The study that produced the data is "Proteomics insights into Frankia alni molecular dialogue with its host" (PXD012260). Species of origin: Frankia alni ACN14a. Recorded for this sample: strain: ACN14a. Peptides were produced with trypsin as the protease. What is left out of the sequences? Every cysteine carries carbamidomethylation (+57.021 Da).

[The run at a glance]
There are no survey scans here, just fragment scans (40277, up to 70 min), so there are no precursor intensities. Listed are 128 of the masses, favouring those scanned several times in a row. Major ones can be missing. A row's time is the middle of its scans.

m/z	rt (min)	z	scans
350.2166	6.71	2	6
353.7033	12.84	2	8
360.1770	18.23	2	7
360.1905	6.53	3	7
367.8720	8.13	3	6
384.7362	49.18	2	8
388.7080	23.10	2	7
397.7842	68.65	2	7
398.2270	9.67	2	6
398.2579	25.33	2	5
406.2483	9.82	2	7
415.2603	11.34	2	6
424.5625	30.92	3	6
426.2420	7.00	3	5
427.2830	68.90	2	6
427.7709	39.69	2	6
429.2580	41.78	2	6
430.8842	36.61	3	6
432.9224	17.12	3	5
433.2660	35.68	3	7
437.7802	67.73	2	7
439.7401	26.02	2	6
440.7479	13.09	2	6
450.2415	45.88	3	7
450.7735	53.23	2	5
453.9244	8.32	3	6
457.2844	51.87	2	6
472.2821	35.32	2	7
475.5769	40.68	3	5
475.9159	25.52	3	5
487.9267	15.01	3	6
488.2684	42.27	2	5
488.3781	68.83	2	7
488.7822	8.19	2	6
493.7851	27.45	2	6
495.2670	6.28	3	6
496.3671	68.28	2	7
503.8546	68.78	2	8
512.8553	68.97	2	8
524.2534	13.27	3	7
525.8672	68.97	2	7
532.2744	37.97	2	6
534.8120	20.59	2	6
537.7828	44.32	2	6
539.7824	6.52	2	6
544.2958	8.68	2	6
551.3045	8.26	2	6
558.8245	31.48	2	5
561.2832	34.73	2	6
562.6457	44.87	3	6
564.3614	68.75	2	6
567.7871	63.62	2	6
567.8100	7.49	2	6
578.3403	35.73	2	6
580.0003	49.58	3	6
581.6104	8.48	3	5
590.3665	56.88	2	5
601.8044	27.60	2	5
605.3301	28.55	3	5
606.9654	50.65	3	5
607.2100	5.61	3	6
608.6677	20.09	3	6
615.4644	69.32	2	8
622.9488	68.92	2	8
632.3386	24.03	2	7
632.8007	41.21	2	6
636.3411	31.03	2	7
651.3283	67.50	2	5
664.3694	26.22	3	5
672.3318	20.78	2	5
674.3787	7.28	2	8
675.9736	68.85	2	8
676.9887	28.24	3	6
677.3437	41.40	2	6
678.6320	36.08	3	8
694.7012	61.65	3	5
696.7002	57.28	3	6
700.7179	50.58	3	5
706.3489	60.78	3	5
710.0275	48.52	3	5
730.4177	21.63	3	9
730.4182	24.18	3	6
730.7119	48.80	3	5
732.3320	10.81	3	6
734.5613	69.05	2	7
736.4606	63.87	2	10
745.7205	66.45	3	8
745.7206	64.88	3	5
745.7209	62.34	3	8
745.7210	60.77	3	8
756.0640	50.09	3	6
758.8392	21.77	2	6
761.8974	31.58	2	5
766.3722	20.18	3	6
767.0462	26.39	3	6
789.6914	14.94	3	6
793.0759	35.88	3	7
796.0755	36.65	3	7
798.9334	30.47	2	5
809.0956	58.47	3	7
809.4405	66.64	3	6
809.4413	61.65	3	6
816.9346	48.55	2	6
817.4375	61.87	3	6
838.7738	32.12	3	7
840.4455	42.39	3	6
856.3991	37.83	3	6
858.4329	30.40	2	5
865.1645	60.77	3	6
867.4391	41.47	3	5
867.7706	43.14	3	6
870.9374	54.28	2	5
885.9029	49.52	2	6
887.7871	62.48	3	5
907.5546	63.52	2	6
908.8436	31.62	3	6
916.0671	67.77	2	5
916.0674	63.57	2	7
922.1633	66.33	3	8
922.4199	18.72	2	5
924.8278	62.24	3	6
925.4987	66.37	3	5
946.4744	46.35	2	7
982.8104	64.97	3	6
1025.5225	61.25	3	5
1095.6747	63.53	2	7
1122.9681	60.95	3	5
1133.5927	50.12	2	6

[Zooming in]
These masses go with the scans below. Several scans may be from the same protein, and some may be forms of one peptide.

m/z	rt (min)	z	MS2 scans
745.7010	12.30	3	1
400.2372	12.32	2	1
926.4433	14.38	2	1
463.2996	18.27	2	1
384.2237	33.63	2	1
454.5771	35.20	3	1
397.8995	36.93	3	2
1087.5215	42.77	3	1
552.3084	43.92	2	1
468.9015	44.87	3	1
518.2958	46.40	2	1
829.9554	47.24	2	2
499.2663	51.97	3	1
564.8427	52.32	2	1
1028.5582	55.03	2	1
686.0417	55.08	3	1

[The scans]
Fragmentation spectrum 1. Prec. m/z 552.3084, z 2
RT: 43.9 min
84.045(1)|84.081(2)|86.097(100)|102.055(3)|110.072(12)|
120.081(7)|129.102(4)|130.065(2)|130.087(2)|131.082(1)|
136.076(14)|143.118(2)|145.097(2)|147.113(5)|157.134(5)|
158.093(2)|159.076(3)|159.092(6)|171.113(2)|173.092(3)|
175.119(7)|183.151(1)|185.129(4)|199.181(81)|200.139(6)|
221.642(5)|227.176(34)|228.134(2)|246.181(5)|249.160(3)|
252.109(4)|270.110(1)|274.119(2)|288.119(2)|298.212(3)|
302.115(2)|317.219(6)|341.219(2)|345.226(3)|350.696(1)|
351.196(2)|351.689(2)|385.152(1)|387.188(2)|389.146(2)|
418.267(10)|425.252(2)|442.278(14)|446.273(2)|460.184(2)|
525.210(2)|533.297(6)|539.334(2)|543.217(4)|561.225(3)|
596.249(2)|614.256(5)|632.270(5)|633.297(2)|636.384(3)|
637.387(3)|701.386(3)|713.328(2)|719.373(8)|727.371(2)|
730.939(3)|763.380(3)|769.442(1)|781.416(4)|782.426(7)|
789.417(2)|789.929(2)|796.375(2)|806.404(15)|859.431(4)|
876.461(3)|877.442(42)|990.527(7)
Call: LLASWDTAVK (99%)
What each peak is:
84.081 Imm-K-17
86.097 Imm-L/I
129.102 y1-18
130.087 y1-17
131.082 internal AS-28
143.118 internal AV-28
145.097 internal TA-28
147.113 y1
157.134 internal LA-28
159.076 internal AS
159.092 Imm-W
171.113 internal AV
173.092 internal TA
185.129 internal LA
199.181 a2
227.176 b2
246.181 y2
270.110 internal DTA-18
274.119 internal SW
288.119 internal DTA
298.212 b3
302.115 internal WD
317.219 y3
387.188 internal DTAV
389.146 internal SWD
418.267 y4
460.184 internal ASWD
533.297 y5
719.373 y6
806.404 y7
859.431 y8-18
877.442 y8
990.527 y9
Probable second peptide in the scan: NLLAMDATVR, charge 2, m/z 552.30; its peaks: y1 175.119, b2 228.134, b3 341.219, y4 446.273, y7 763.380, y8 876.461

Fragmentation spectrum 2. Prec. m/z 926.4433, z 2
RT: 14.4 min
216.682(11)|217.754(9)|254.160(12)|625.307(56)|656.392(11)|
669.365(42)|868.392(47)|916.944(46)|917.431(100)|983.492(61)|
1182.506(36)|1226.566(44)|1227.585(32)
Call: RPAGGADGADGAGEPGPTAAR with an M+1 precursor (60%)
What each peak is:
254.160 b2
625.307 b7
669.365 y7
868.392 b10
916.944 parent-18^2
917.431 parent-17^2
983.492 y11
1182.506 b14
1226.566 y14

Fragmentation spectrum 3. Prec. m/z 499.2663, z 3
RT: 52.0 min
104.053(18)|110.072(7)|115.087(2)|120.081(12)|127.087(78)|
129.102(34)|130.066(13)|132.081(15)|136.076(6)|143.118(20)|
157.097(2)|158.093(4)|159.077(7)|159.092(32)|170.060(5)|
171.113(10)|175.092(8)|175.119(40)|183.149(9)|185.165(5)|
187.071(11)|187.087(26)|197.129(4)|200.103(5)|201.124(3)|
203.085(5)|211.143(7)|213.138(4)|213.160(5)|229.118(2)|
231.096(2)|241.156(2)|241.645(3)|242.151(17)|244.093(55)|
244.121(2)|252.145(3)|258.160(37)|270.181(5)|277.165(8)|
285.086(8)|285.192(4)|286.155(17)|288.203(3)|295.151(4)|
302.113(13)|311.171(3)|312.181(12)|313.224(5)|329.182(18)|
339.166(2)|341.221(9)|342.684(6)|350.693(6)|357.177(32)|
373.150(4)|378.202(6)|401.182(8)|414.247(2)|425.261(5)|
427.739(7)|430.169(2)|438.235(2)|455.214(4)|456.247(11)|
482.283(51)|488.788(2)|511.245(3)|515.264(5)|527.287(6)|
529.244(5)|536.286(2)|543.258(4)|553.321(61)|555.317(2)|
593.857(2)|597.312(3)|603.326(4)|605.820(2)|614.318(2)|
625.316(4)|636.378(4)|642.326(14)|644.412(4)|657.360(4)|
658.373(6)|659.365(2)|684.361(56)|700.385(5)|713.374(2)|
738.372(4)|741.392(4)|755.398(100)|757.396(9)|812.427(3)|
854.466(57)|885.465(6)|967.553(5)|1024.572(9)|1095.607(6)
Call: VWDAGLVAMAGIHR (99%)
What each peak is:
104.053 Imm-M
110.072 Imm-H
143.118 internal GL-28
158.093 y1-17
159.077 internal DA-28
159.092 Imm-W
171.113 internal GL
175.092 internal AM-28
175.119 y1
185.165 internal LV-28
187.071 internal DA
203.085 internal AM
213.138 y3^2
213.160 internal LV
241.645 y4^2
242.151 internal AGL
244.093 internal DAG
258.160 a2
270.181 internal GLV
277.165 y5^2
286.155 b2
295.151 y2-17
302.113 internal WD
312.181 y2
341.221 internal AGLV
342.684 y6^2
357.177 internal DAGL
373.150 internal WDA
378.202 y7^2
401.182 b3
425.261 y3
427.739 y8^2
430.169 internal WDAG
482.283 y4
529.244 b5
553.321 y5
597.312 y12-17^2
605.820 y12^2
642.326 b6
684.361 y6
738.372 y7-17
741.392 b7
755.398 y7
812.427 b8
854.466 y8
967.553 y9
1024.572 y10
1095.607 y11

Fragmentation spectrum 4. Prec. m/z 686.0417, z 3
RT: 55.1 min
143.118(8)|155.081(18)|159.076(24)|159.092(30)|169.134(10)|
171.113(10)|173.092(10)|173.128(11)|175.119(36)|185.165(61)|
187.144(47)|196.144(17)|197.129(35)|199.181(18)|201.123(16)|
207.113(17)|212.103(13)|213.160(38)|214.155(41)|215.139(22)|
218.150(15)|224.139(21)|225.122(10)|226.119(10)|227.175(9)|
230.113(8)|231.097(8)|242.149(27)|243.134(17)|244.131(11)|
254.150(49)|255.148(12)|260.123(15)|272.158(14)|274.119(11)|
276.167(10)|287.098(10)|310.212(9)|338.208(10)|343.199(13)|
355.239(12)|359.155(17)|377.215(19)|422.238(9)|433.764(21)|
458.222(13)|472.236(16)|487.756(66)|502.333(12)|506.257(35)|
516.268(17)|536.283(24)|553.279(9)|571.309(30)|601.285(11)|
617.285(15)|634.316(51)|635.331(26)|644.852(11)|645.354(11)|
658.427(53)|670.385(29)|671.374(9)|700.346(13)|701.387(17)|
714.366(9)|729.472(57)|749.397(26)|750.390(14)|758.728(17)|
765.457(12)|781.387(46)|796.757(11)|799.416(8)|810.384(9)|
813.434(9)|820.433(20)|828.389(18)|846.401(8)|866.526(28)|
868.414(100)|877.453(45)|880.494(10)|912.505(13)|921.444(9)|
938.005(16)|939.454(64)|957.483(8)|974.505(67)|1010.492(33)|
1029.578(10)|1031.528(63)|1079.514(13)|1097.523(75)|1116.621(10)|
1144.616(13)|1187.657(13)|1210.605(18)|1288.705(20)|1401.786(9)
Call: IVVDSGVLELGPGANVNGFAK (99%)
What each peak is:
185.165 a2
201.123 y2-17
212.103 internal GPG
213.160 b2
218.150 y2
226.119 internal PGA
244.131 internal SGV
359.155 internal VDSG
422.238 y4
487.756 y10^2
516.268 y11^2
536.283 y5
571.309 b6
749.397 y7
765.457 b8-18
820.433 y8
877.453 y9
912.505 b9
957.483 y10-17
974.505 y10
1031.528 y11
1144.616 y12
Probable second peptide in the scan: ASLATESWLSAASFQETTR, charge 3, m/z 686.00; its peaks: b2 159.076, y1 175.119, b3 272.158, y2 276.167, b4 343.199, y3 377.215, y4 506.257, y5 634.316, y6 781.387, b8 846.401, y7 868.414, y8 939.454, y9 1010.492, y10 1097.523, y11 1210.605

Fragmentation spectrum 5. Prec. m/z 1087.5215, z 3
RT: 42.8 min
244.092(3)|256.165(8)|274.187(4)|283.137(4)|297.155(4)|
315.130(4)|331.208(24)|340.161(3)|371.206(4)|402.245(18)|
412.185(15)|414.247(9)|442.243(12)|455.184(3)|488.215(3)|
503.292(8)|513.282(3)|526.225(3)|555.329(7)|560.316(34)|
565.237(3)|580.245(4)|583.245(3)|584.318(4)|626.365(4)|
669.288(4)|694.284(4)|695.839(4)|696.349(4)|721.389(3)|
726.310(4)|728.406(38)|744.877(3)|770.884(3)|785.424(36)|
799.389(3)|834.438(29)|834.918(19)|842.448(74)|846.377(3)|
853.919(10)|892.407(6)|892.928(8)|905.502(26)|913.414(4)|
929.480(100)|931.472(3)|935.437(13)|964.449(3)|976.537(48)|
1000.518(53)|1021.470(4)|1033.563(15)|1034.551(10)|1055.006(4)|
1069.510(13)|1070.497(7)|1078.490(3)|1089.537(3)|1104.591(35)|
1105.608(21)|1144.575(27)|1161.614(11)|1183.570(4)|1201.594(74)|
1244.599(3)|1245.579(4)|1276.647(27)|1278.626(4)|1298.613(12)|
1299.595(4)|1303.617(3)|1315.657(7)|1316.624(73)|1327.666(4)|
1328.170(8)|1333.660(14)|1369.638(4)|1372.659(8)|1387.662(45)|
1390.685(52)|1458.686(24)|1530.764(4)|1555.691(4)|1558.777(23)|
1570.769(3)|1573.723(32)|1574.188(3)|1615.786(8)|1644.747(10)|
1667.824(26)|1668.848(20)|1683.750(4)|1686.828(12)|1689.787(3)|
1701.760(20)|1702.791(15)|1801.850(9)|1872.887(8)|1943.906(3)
Call: LAAWLAAHAAGAGDGGPAGADAADGGSASGGPAGTAGVR with an M+1 precursor (99%)
What each peak is:
244.092 internal AGD
256.165 b3
274.187 y2
283.137 internal GGPA
297.155 internal PAGA
315.130 internal AGAD
331.208 y3
371.206 internal AWL
402.245 y4
412.185 internal PAGAD
414.247 a4
442.243 b4
503.292 y5
555.329 b5
560.316 y6
626.365 b6
695.839 b16^2
728.406 y8
770.884 b18-18^2
785.424 y9
799.389 b19-18^2
834.918 b20-18^2
842.448 y10
905.502 b9
929.480 y11
935.437 y23^2
976.537 b10
1000.518 y12
1033.563 b11
1078.490 y27^2
1104.591 b12
1144.575 y14
1161.614 b13
1183.570 y15-18
1201.594 y15
1276.647 b14
1298.613 y16-18
1299.595 y16-17
1315.657 b15-18
1316.624 y16
1333.660 b15
1369.638 y17-18
1372.659 b16-18
1387.662 y17
1390.685 b16
1458.686 y18
1555.691 y19-18
1558.777 b18
1573.723 y19
1615.786 b19
1644.747 y20
1668.848 b20-18
1683.750 y21-18
1686.828 b20
1701.760 y21
1801.850 b21
1872.887 b22
1943.906 b23

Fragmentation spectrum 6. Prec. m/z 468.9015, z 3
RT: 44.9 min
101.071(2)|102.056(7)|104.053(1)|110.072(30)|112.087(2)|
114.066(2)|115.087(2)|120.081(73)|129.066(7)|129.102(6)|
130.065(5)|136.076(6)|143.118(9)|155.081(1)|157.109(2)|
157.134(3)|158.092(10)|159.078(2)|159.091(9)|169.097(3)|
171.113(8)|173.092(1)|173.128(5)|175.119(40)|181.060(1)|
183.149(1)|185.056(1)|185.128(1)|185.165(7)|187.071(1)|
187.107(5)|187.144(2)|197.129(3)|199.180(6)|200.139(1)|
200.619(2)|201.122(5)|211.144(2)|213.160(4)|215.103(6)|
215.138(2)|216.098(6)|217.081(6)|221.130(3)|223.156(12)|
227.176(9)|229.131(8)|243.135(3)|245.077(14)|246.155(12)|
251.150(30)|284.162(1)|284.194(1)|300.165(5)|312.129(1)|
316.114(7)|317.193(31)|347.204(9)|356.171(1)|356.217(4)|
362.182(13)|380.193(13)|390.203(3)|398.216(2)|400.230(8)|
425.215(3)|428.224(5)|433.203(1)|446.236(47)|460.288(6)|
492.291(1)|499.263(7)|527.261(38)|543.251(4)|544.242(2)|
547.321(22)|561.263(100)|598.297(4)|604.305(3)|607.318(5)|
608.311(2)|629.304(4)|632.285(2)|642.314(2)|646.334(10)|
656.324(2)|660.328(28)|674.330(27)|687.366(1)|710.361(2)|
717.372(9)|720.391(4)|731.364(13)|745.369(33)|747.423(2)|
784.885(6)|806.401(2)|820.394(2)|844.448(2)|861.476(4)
Call: HLEFFAVDEAAR (99%)
What each peak is:
102.056 Imm-E
110.072 Imm-H
112.087 Imm-R-17
120.081 Imm-F
143.118 internal AV-28
157.109 y1-18
158.092 y1-17
171.113 internal AV
175.119 y1
187.107 internal VD-28
215.103 internal VD
215.138 internal LE-28
217.081 internal DE-28
223.156 a2
229.131 y2-17
243.135 internal LE
245.077 internal DE
246.155 y2
251.150 b2
300.165 y3-17
316.114 internal DEA
317.193 y3
362.182 b3-18
380.193 b3
390.203 internal LEF
428.224 y4-18
446.236 y4
499.263 a4
527.261 b4
543.251 y5-18
561.263 y5
646.334 a5
656.324 b5-18
660.328 y6
674.330 b5
717.372 a6
731.364 y7
745.369 b6

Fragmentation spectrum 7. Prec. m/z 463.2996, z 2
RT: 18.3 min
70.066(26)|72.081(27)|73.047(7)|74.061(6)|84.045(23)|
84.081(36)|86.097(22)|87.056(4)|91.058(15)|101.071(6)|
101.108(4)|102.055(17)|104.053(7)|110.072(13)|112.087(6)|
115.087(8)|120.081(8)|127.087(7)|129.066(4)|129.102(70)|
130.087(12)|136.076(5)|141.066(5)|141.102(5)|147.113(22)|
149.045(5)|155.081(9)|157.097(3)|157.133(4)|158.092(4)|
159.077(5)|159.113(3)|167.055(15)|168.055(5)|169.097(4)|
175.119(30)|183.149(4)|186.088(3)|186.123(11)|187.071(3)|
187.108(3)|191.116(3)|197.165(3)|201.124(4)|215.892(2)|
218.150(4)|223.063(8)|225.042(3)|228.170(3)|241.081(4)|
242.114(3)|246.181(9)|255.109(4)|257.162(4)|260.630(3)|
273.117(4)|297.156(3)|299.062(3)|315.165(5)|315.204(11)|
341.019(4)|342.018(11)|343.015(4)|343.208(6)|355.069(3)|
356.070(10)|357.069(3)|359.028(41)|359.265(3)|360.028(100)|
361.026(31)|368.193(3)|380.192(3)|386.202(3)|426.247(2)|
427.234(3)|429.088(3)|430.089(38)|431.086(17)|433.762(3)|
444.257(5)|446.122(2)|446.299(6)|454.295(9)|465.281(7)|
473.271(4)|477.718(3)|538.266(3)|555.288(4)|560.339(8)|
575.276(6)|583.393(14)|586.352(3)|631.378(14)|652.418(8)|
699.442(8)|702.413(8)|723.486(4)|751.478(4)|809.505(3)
Call: VSRPLVVR (90%)
What each peak is:
70.066 Imm-P
72.081 Imm-V
86.097 Imm-L/I
112.087 Imm-R-17
158.092 y1-17
159.113 a2
169.097 b2-18
175.119 y1
187.108 b2
257.162 y2-17
343.208 b3
454.295 parent-18^2
583.393 y5
652.418 b6
723.486 a7
751.478 b7
809.505 y7-17

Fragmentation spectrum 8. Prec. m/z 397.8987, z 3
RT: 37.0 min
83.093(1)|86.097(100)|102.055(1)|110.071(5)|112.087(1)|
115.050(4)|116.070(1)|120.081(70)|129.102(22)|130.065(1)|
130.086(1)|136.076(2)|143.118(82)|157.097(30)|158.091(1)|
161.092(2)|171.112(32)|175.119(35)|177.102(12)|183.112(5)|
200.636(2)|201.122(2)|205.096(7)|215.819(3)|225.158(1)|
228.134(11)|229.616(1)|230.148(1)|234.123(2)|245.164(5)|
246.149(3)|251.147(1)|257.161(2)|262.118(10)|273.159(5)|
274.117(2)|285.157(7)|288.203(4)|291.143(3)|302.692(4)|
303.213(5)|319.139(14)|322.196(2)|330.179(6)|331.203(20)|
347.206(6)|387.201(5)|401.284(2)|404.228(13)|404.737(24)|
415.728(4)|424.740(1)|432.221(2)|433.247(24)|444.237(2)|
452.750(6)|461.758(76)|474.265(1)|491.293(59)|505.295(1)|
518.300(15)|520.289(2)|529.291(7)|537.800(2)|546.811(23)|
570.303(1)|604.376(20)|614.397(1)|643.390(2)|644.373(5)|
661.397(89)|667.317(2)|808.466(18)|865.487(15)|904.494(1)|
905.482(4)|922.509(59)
Call: VGLGGFGLSTKR (99%)
What each peak is:
86.097 Imm-L/I
112.087 Imm-R-17
115.050 internal GG
120.081 Imm-F
129.102 a2
143.118 internal GL-28
157.097 b2
158.091 y1-17
171.112 internal GL
175.119 y1
177.102 internal GF-28
183.112 internal LS-18
201.122 internal LS
205.096 internal GF
228.134 internal GLG
230.148 internal TK
246.149 y4^2
262.118 internal GGF
285.157 internal GLGG
302.692 y5^2
303.213 y2
319.139 internal GGFG
322.196 y6-18^2
331.203 y6^2
404.737 y7^2
433.247 y8^2
452.750 y9-18^2
461.758 y9^2
474.265 y4-17
491.293 y4
518.300 y10^2
537.800 y11-18^2
546.811 y11^2
570.303 b7-18
604.376 y5
643.390 y6-18
644.373 y6-17
661.397 y6
808.466 y7
865.487 y8
904.494 y9-18
905.482 y9-17
922.509 y9

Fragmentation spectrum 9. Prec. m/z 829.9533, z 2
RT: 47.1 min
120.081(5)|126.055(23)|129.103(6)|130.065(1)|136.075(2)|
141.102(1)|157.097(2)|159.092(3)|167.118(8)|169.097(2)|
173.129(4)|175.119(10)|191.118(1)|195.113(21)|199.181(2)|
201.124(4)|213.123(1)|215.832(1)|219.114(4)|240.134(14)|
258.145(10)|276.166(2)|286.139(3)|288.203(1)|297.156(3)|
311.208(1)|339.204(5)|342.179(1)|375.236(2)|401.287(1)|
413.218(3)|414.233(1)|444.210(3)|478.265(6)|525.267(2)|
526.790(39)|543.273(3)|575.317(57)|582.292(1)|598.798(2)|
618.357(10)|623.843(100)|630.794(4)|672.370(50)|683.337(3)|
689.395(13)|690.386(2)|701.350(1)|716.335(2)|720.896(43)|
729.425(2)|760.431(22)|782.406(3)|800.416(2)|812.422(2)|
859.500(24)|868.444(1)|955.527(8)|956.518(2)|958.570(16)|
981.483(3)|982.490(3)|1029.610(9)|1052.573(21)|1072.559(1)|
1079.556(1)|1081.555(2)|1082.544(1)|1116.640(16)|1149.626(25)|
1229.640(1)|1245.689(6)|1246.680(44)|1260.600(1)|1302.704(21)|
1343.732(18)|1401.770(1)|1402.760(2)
Call: GVTVGESAVVAAGSVVTR (99%)
What each peak is:
129.103 a2
157.097 b2
175.119 y1
240.134 b3-18
258.145 b3
276.166 y2
286.139 internal VGE
339.204 b4-18
375.236 y3
414.233 b5
525.267 b6-18
543.273 b6
618.357 y6
672.370 y7-17
683.337 b8-18
689.395 y7
701.350 b8
760.431 y8
782.406 b9-18
800.416 b9
859.500 y9
958.570 y10
1029.610 y11
1116.640 y12
1245.689 y13
1302.704 y14
1401.770 y15

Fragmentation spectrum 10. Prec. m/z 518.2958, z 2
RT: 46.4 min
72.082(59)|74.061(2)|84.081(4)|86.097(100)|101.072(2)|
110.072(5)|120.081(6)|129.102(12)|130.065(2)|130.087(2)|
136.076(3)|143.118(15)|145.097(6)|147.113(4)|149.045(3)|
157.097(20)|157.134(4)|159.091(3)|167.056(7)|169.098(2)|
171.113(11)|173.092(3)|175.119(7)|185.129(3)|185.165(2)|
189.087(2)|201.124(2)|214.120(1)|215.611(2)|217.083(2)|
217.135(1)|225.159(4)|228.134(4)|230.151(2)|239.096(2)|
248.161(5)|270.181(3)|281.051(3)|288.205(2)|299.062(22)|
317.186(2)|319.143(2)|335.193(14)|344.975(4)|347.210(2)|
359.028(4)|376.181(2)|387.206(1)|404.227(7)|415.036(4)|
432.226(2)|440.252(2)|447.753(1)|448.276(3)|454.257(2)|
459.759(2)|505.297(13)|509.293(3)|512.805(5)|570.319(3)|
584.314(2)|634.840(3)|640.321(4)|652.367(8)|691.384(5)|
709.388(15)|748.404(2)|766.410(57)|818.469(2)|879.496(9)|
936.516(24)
Compared with scan 8, this peptide measures about 156.10 Da lighter. Recurring here: scan 8's b2. Moved by the same mass: scan 8's y2 to 147.113 (y1 here), y4 to 335.193 (y3 here), y5 to 448.276 (y4 here), y6 to 505.297 (y5 here), y7 to 652.367 (y6 here).
Call: VGLGGFGLSTK (99%)
What each peak is:
72.082 Imm-V
74.061 Imm-T
84.081 Imm-K-17
86.097 Imm-L/I
120.081 Imm-F
129.102 a2
130.087 y1-17
143.118 internal GL-28
147.113 y1
157.097 b2
171.113 internal GL
189.087 internal ST
201.124 internal LS
228.134 internal GLG
230.151 y2-18
248.161 y2
270.181 b3
317.186 y3-18
319.143 internal GGFG
335.193 y3
440.252 y9^2
448.276 y4
459.759 y10-18^2
505.297 y5
509.293 parent-18^2
652.367 y6
691.384 y7-18
709.388 y7
748.404 y8-18
766.410 y8
879.496 y9
936.516 y10

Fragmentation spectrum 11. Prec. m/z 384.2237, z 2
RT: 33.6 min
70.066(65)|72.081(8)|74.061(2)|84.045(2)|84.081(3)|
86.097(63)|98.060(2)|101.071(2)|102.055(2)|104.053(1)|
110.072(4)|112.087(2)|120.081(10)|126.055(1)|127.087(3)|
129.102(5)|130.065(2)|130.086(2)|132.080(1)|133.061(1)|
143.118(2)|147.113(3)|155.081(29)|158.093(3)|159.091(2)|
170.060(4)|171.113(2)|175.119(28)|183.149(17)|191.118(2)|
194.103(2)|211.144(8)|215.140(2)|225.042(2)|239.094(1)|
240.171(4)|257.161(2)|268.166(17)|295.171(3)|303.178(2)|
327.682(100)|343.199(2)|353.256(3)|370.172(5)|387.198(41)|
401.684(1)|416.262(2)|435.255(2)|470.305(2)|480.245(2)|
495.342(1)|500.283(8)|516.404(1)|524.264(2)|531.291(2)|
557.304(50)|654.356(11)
Call: LPGLPDR (99%)
What each peak is:
70.066 Imm-P
86.097 Imm-L/I
112.087 Imm-R-17
127.087 internal PG-28
143.118 internal GL-28
155.081 internal PG
158.093 y1-17
171.113 internal GL
175.119 y1
183.149 a2
211.144 b2
240.171 a3
268.166 b3
327.682 y6^2
370.172 y3-17
387.198 y3
480.245 internal PGLPD
500.283 y4
557.304 y5
654.356 y6

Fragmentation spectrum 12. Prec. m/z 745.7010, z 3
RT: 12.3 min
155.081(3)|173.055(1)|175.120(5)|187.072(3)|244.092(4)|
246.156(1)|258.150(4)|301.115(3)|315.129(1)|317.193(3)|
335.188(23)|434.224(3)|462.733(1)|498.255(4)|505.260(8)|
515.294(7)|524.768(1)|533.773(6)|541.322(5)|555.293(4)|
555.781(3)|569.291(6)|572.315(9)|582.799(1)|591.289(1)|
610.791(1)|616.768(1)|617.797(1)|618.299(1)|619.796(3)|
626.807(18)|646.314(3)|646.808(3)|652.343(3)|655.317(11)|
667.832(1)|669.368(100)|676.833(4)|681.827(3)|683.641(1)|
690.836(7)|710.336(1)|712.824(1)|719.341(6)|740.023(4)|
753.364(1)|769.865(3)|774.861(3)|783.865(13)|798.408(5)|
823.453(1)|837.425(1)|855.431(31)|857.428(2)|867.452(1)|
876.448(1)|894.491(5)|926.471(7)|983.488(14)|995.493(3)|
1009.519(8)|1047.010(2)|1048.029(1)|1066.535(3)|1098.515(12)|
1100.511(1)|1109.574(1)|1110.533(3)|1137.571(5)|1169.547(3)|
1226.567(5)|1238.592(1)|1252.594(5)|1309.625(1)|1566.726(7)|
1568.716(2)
Call: AAGGKRPAGGADGADGAGEPGPTAAR (99%)
What each peak is:
155.081 internal PG
173.055 internal DG
175.120 y1
187.072 internal AD
244.092 internal GAD
246.156 y2
258.150 y5^2
301.115 internal GGAD
315.129 internal ADGA
317.193 y3
335.188 y7^2
505.260 b12^2
515.294 y5
524.768 b13-18^2
533.773 b13^2
541.322 b6
555.293 y6-17
569.291 b14^2
572.315 y6
617.797 b15-18^2
618.299 b15-17^2
626.807 b15^2
646.314 b16-18^2
646.808 b16-17^2
652.343 y7-17
655.317 b16^2
669.368 y7
681.827 b17-18^2
690.836 b17^2
710.336 b18-18^2
719.341 b18^2
740.023 parent-17^3
774.861 b19-18^2
783.865 b19^2
798.408 y8
823.453 b10
837.425 y9-18
855.431 y9
894.491 b11
926.471 y10
983.488 y11
1009.519 b12
1047.010 y24^2
1066.535 b13
1098.515 y12
1109.574 a14
1137.571 b14
1169.547 y13
1226.567 y14
1252.594 b15
1309.625 b16
1566.726 b19

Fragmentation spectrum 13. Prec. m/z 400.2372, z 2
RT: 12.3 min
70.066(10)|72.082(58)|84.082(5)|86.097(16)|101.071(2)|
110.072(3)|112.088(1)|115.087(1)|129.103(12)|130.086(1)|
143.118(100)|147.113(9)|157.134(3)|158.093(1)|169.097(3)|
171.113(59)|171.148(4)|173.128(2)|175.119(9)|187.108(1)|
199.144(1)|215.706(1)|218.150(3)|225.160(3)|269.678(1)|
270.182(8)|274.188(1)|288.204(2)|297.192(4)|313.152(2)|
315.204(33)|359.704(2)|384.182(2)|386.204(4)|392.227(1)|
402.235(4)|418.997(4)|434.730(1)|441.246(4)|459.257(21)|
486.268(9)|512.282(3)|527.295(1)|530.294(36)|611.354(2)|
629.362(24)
Call: AVVAGSPAK (99%)
What each peak is:
70.066 Imm-P
72.082 Imm-V
84.082 Imm-K-17
129.103 y1-18
130.086 y1-17
143.118 a2
147.113 y1
169.097 internal PA
171.113 b2
171.148 internal VV-28
199.144 internal VV
218.150 y2
270.182 b3
297.192 y3-18
313.152 internal AGSP
315.204 y3
402.235 y4
441.246 y5-18
459.257 y5
512.282 y6-18
530.294 y6
611.354 y7-18
629.362 y7

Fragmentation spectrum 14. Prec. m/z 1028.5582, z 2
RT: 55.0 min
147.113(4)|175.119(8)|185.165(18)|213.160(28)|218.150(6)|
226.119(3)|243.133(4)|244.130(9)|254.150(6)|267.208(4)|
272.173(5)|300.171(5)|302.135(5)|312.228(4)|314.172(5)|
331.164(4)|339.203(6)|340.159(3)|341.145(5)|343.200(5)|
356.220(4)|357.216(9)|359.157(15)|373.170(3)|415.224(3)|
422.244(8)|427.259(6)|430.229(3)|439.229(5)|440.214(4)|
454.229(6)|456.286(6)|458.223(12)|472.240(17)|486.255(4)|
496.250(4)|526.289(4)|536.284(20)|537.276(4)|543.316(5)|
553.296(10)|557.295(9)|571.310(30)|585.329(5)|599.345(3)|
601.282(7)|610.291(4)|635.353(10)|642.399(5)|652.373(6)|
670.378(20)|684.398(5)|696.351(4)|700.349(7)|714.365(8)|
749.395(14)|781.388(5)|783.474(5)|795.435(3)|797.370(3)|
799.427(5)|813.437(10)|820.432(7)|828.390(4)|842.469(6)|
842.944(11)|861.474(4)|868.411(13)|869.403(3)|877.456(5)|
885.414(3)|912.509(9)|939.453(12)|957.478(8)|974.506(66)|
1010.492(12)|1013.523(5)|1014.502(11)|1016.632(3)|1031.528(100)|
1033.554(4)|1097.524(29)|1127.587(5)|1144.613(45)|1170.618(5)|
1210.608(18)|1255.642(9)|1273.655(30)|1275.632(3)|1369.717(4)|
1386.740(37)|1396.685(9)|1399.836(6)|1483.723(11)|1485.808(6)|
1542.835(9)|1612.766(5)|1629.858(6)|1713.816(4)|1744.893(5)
Same neutral mass as scan 4, at another charge and at about the same time. Shared peaks include scan 4's y4, y5, y7, y8, y9, y10, y11 and y12.
Call: IVVDSGVLELGPGANVNGFAK (99%)
What each peak is:
147.113 y1
185.165 a2
213.160 b2
218.150 y2
226.119 internal PGA
243.133 internal LE
244.130 internal SGV
302.135 internal VDS
312.228 b3
314.172 internal VVD
356.220 internal LEL
357.216 internal SGVL
359.157 internal VDSG
422.244 y4
427.259 b4
439.229 internal PGANV
536.284 y5
543.316 a6
553.296 b6-18
571.310 b6
635.353 y6
652.373 b7-18
670.378 b7
749.395 y7
820.432 y8
877.456 y9
912.509 b9
957.478 y10-17
974.506 y10
1014.502 y11-17
1031.528 y11
1127.587 y12-17
1144.613 y12
1255.642 y13-18
1273.655 y13
1369.717 y14-17
1386.740 y14
1485.808 y15
1542.835 y16
1629.858 y17
1744.893 y18
Probable second peptide in the scan: ASLATESWLSAASFQETTR, charge 2, m/z 1028.51; its peaks: y1 175.119, b4 343.200, y6 781.388, y7 868.411, y8 939.453, y9 1010.492, y10 1097.524, y11 1210.608, b13 1275.632, y12 1396.685, y13 1483.723, y14 1612.766, y15 1713.816

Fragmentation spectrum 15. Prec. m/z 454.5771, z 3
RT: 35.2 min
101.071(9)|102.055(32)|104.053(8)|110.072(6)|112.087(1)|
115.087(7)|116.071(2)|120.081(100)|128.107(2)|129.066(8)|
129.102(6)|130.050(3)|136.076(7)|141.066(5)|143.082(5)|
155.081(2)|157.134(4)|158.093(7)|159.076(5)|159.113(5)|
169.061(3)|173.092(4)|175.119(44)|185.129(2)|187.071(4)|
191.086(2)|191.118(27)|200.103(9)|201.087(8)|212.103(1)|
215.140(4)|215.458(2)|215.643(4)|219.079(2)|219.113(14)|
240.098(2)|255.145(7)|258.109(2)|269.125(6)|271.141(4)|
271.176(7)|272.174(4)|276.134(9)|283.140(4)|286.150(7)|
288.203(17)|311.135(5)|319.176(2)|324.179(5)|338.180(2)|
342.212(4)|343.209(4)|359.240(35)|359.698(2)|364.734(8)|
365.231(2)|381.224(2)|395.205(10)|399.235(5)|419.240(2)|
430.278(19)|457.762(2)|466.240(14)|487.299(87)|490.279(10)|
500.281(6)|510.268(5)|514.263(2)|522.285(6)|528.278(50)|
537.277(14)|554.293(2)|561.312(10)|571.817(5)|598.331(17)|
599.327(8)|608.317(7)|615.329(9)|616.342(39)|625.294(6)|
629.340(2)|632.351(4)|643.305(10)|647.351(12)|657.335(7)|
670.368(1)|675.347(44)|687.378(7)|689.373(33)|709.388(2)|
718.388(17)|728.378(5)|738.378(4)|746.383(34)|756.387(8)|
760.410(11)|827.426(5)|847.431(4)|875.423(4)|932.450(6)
Call: ERIEFAEGAALR (99%)
What each peak is:
101.071 internal GA-28
102.055 a1
112.087 Imm-R-17
115.087 internal AA-28
120.081 Imm-F
129.066 internal GA
143.082 internal AA
157.134 internal AL-28
158.093 y1-17
159.076 internal EG-28
169.061 internal EG-18
173.092 internal AE-28
175.119 y1
185.129 internal AL
187.071 internal EG
191.118 b3-18^2
200.103 internal GAA
201.087 internal AE
215.643 y4^2
240.098 internal AEG-18
258.109 internal AEG
269.125 b2-17
271.176 y2-17
286.150 b2
288.203 y2
338.180 b5^2
342.212 y3-17
359.240 y3
381.224 b3-18
399.235 b3
430.278 y4
487.299 y5
500.281 a4
510.268 b4-18
528.278 b4
598.331 y6-18
616.342 y6
647.351 a5
657.335 b5-18
675.347 b5
687.378 y7
718.388 a6
728.378 b6-18
746.383 b6
847.431 a7
875.423 b7
932.450 b8
Probable second peptide in the scan: FAGAAAFPR, charge 2, m/z 454.25; its peaks: b2 219.113, y2 272.174, b3 276.134, y3 419.240, y4 490.279, y5 561.312, y6 632.351, y7 689.373, y8 760.410

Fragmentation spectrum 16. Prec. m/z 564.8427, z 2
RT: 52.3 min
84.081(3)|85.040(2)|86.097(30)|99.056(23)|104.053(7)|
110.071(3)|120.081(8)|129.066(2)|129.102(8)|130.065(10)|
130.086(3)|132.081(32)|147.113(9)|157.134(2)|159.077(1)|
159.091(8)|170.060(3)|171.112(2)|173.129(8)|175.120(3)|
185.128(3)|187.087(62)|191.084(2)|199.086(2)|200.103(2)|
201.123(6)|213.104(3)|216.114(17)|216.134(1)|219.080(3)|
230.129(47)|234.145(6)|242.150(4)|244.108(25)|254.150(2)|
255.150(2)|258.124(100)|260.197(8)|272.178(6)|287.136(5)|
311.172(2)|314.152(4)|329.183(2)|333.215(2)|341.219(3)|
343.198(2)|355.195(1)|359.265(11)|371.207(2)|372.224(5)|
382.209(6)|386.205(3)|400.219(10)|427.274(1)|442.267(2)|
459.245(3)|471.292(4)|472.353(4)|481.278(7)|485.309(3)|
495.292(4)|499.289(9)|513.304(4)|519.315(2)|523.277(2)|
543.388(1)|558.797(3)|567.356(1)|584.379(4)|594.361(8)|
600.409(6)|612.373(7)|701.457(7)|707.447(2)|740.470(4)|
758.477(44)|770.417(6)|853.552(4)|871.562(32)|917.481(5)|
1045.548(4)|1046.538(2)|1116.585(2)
Call: AWIGTGAIVLK (99%)
What each peak is:
84.081 Imm-K-17
86.097 Imm-L/I
129.066 internal GA
129.102 y1-18
130.086 y1-17
147.113 y1
157.134 internal AI-28
159.077 internal GT
159.091 Imm-W
171.112 internal IG
185.128 internal AI
230.129 a2
242.150 internal GAI
258.124 b2
260.197 y2
287.136 internal GTGA
329.183 internal IGTG
341.219 internal GAIV
343.198 internal TGAI
359.265 y3
371.207 b3
427.274 y9-18^2
472.353 y4
543.388 y5
600.409 y6
701.457 y7
740.470 y8-18
758.477 y8
770.417 b8
853.552 y9-18
871.562 y9

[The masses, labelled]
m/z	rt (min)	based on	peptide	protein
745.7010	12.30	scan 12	AAGGKRPAGGADGADGAGEPGPTAAR	ybeY
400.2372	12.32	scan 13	AVVAGSPAK	Acetyltransferase (Q0RRB2)
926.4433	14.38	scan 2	RPAGGADGADGAGEPGPTAAR with an M+1 precursor (uncertain)	ybeY, if the peptide is right
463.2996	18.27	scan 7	VSRPLVVR	Aminoglycoside phosphotransferase domain-containing protein (Q0REZ0)
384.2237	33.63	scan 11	LPGLPDR	Aminoglycoside phosphotransferase domain-containing protein (Q0REZ0)
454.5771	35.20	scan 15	ERIEFAEGAALR	Acetyltransferase (Q0RRB2)
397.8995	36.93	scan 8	VGLGGFGLSTKR	Acetyltransferase (Q0RRB2)
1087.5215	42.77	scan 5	LAAWLAAHAAGAGDGGPAGADAADGGSASGGPAGTAGVR with an M+1 precursor	Aminoglycoside phosphotransferase domain-containing protein (Q0REZ0)
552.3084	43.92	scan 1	LLASWDTAVK	ybeY
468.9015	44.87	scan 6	HLEFFAVDEAAR	Aminoglycoside phosphotransferase domain-containing protein (Q0REZ0)
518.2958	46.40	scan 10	VGLGGFGLSTK	Acetyltransferase (Q0RRB2)
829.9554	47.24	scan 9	GVTVGESAVVAAGSVVTR	Acetyltransferase (Q0RRB2)
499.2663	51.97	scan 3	VWDAGLVAMAGIHR	Aminoglycoside phosphotransferase domain-containing protein (Q0REZ0)
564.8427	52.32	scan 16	AWIGTGAIVLK	Acetyltransferase (Q0RRB2)
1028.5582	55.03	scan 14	IVVDSGVLELGPGANVNGFAK	Acetyltransferase (Q0RRB2)
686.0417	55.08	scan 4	IVVDSGVLELGPGANVNGFAK	Acetyltransferase (Q0RRB2)

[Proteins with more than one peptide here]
- Scans 1 and 12: 2 peptides of Endoribonuclease YbeY (ybeY, Q0RP74). These scans cover residues 146-181 of its 181 residues. Scan 2 may belong here too.
- Scans 3, 5, 6, 7 and 11: 5 peptides of Aminoglycoside phosphotransferase domain-containing protein (FRAAL5329, Q0REZ0). These scans cover residues 16-54, 87-94, 177-190, 221-232 and 309-315 of its 393 residues.
- Scans 4, 8, 9, 10, 13, 14, 15 and 16: 7 peptides of Acetyltransferase (FRAAL1247, Q0RRB2). These scans cover residues 41-64, 91-111, 159-187 and 193-201 of its 210 residues.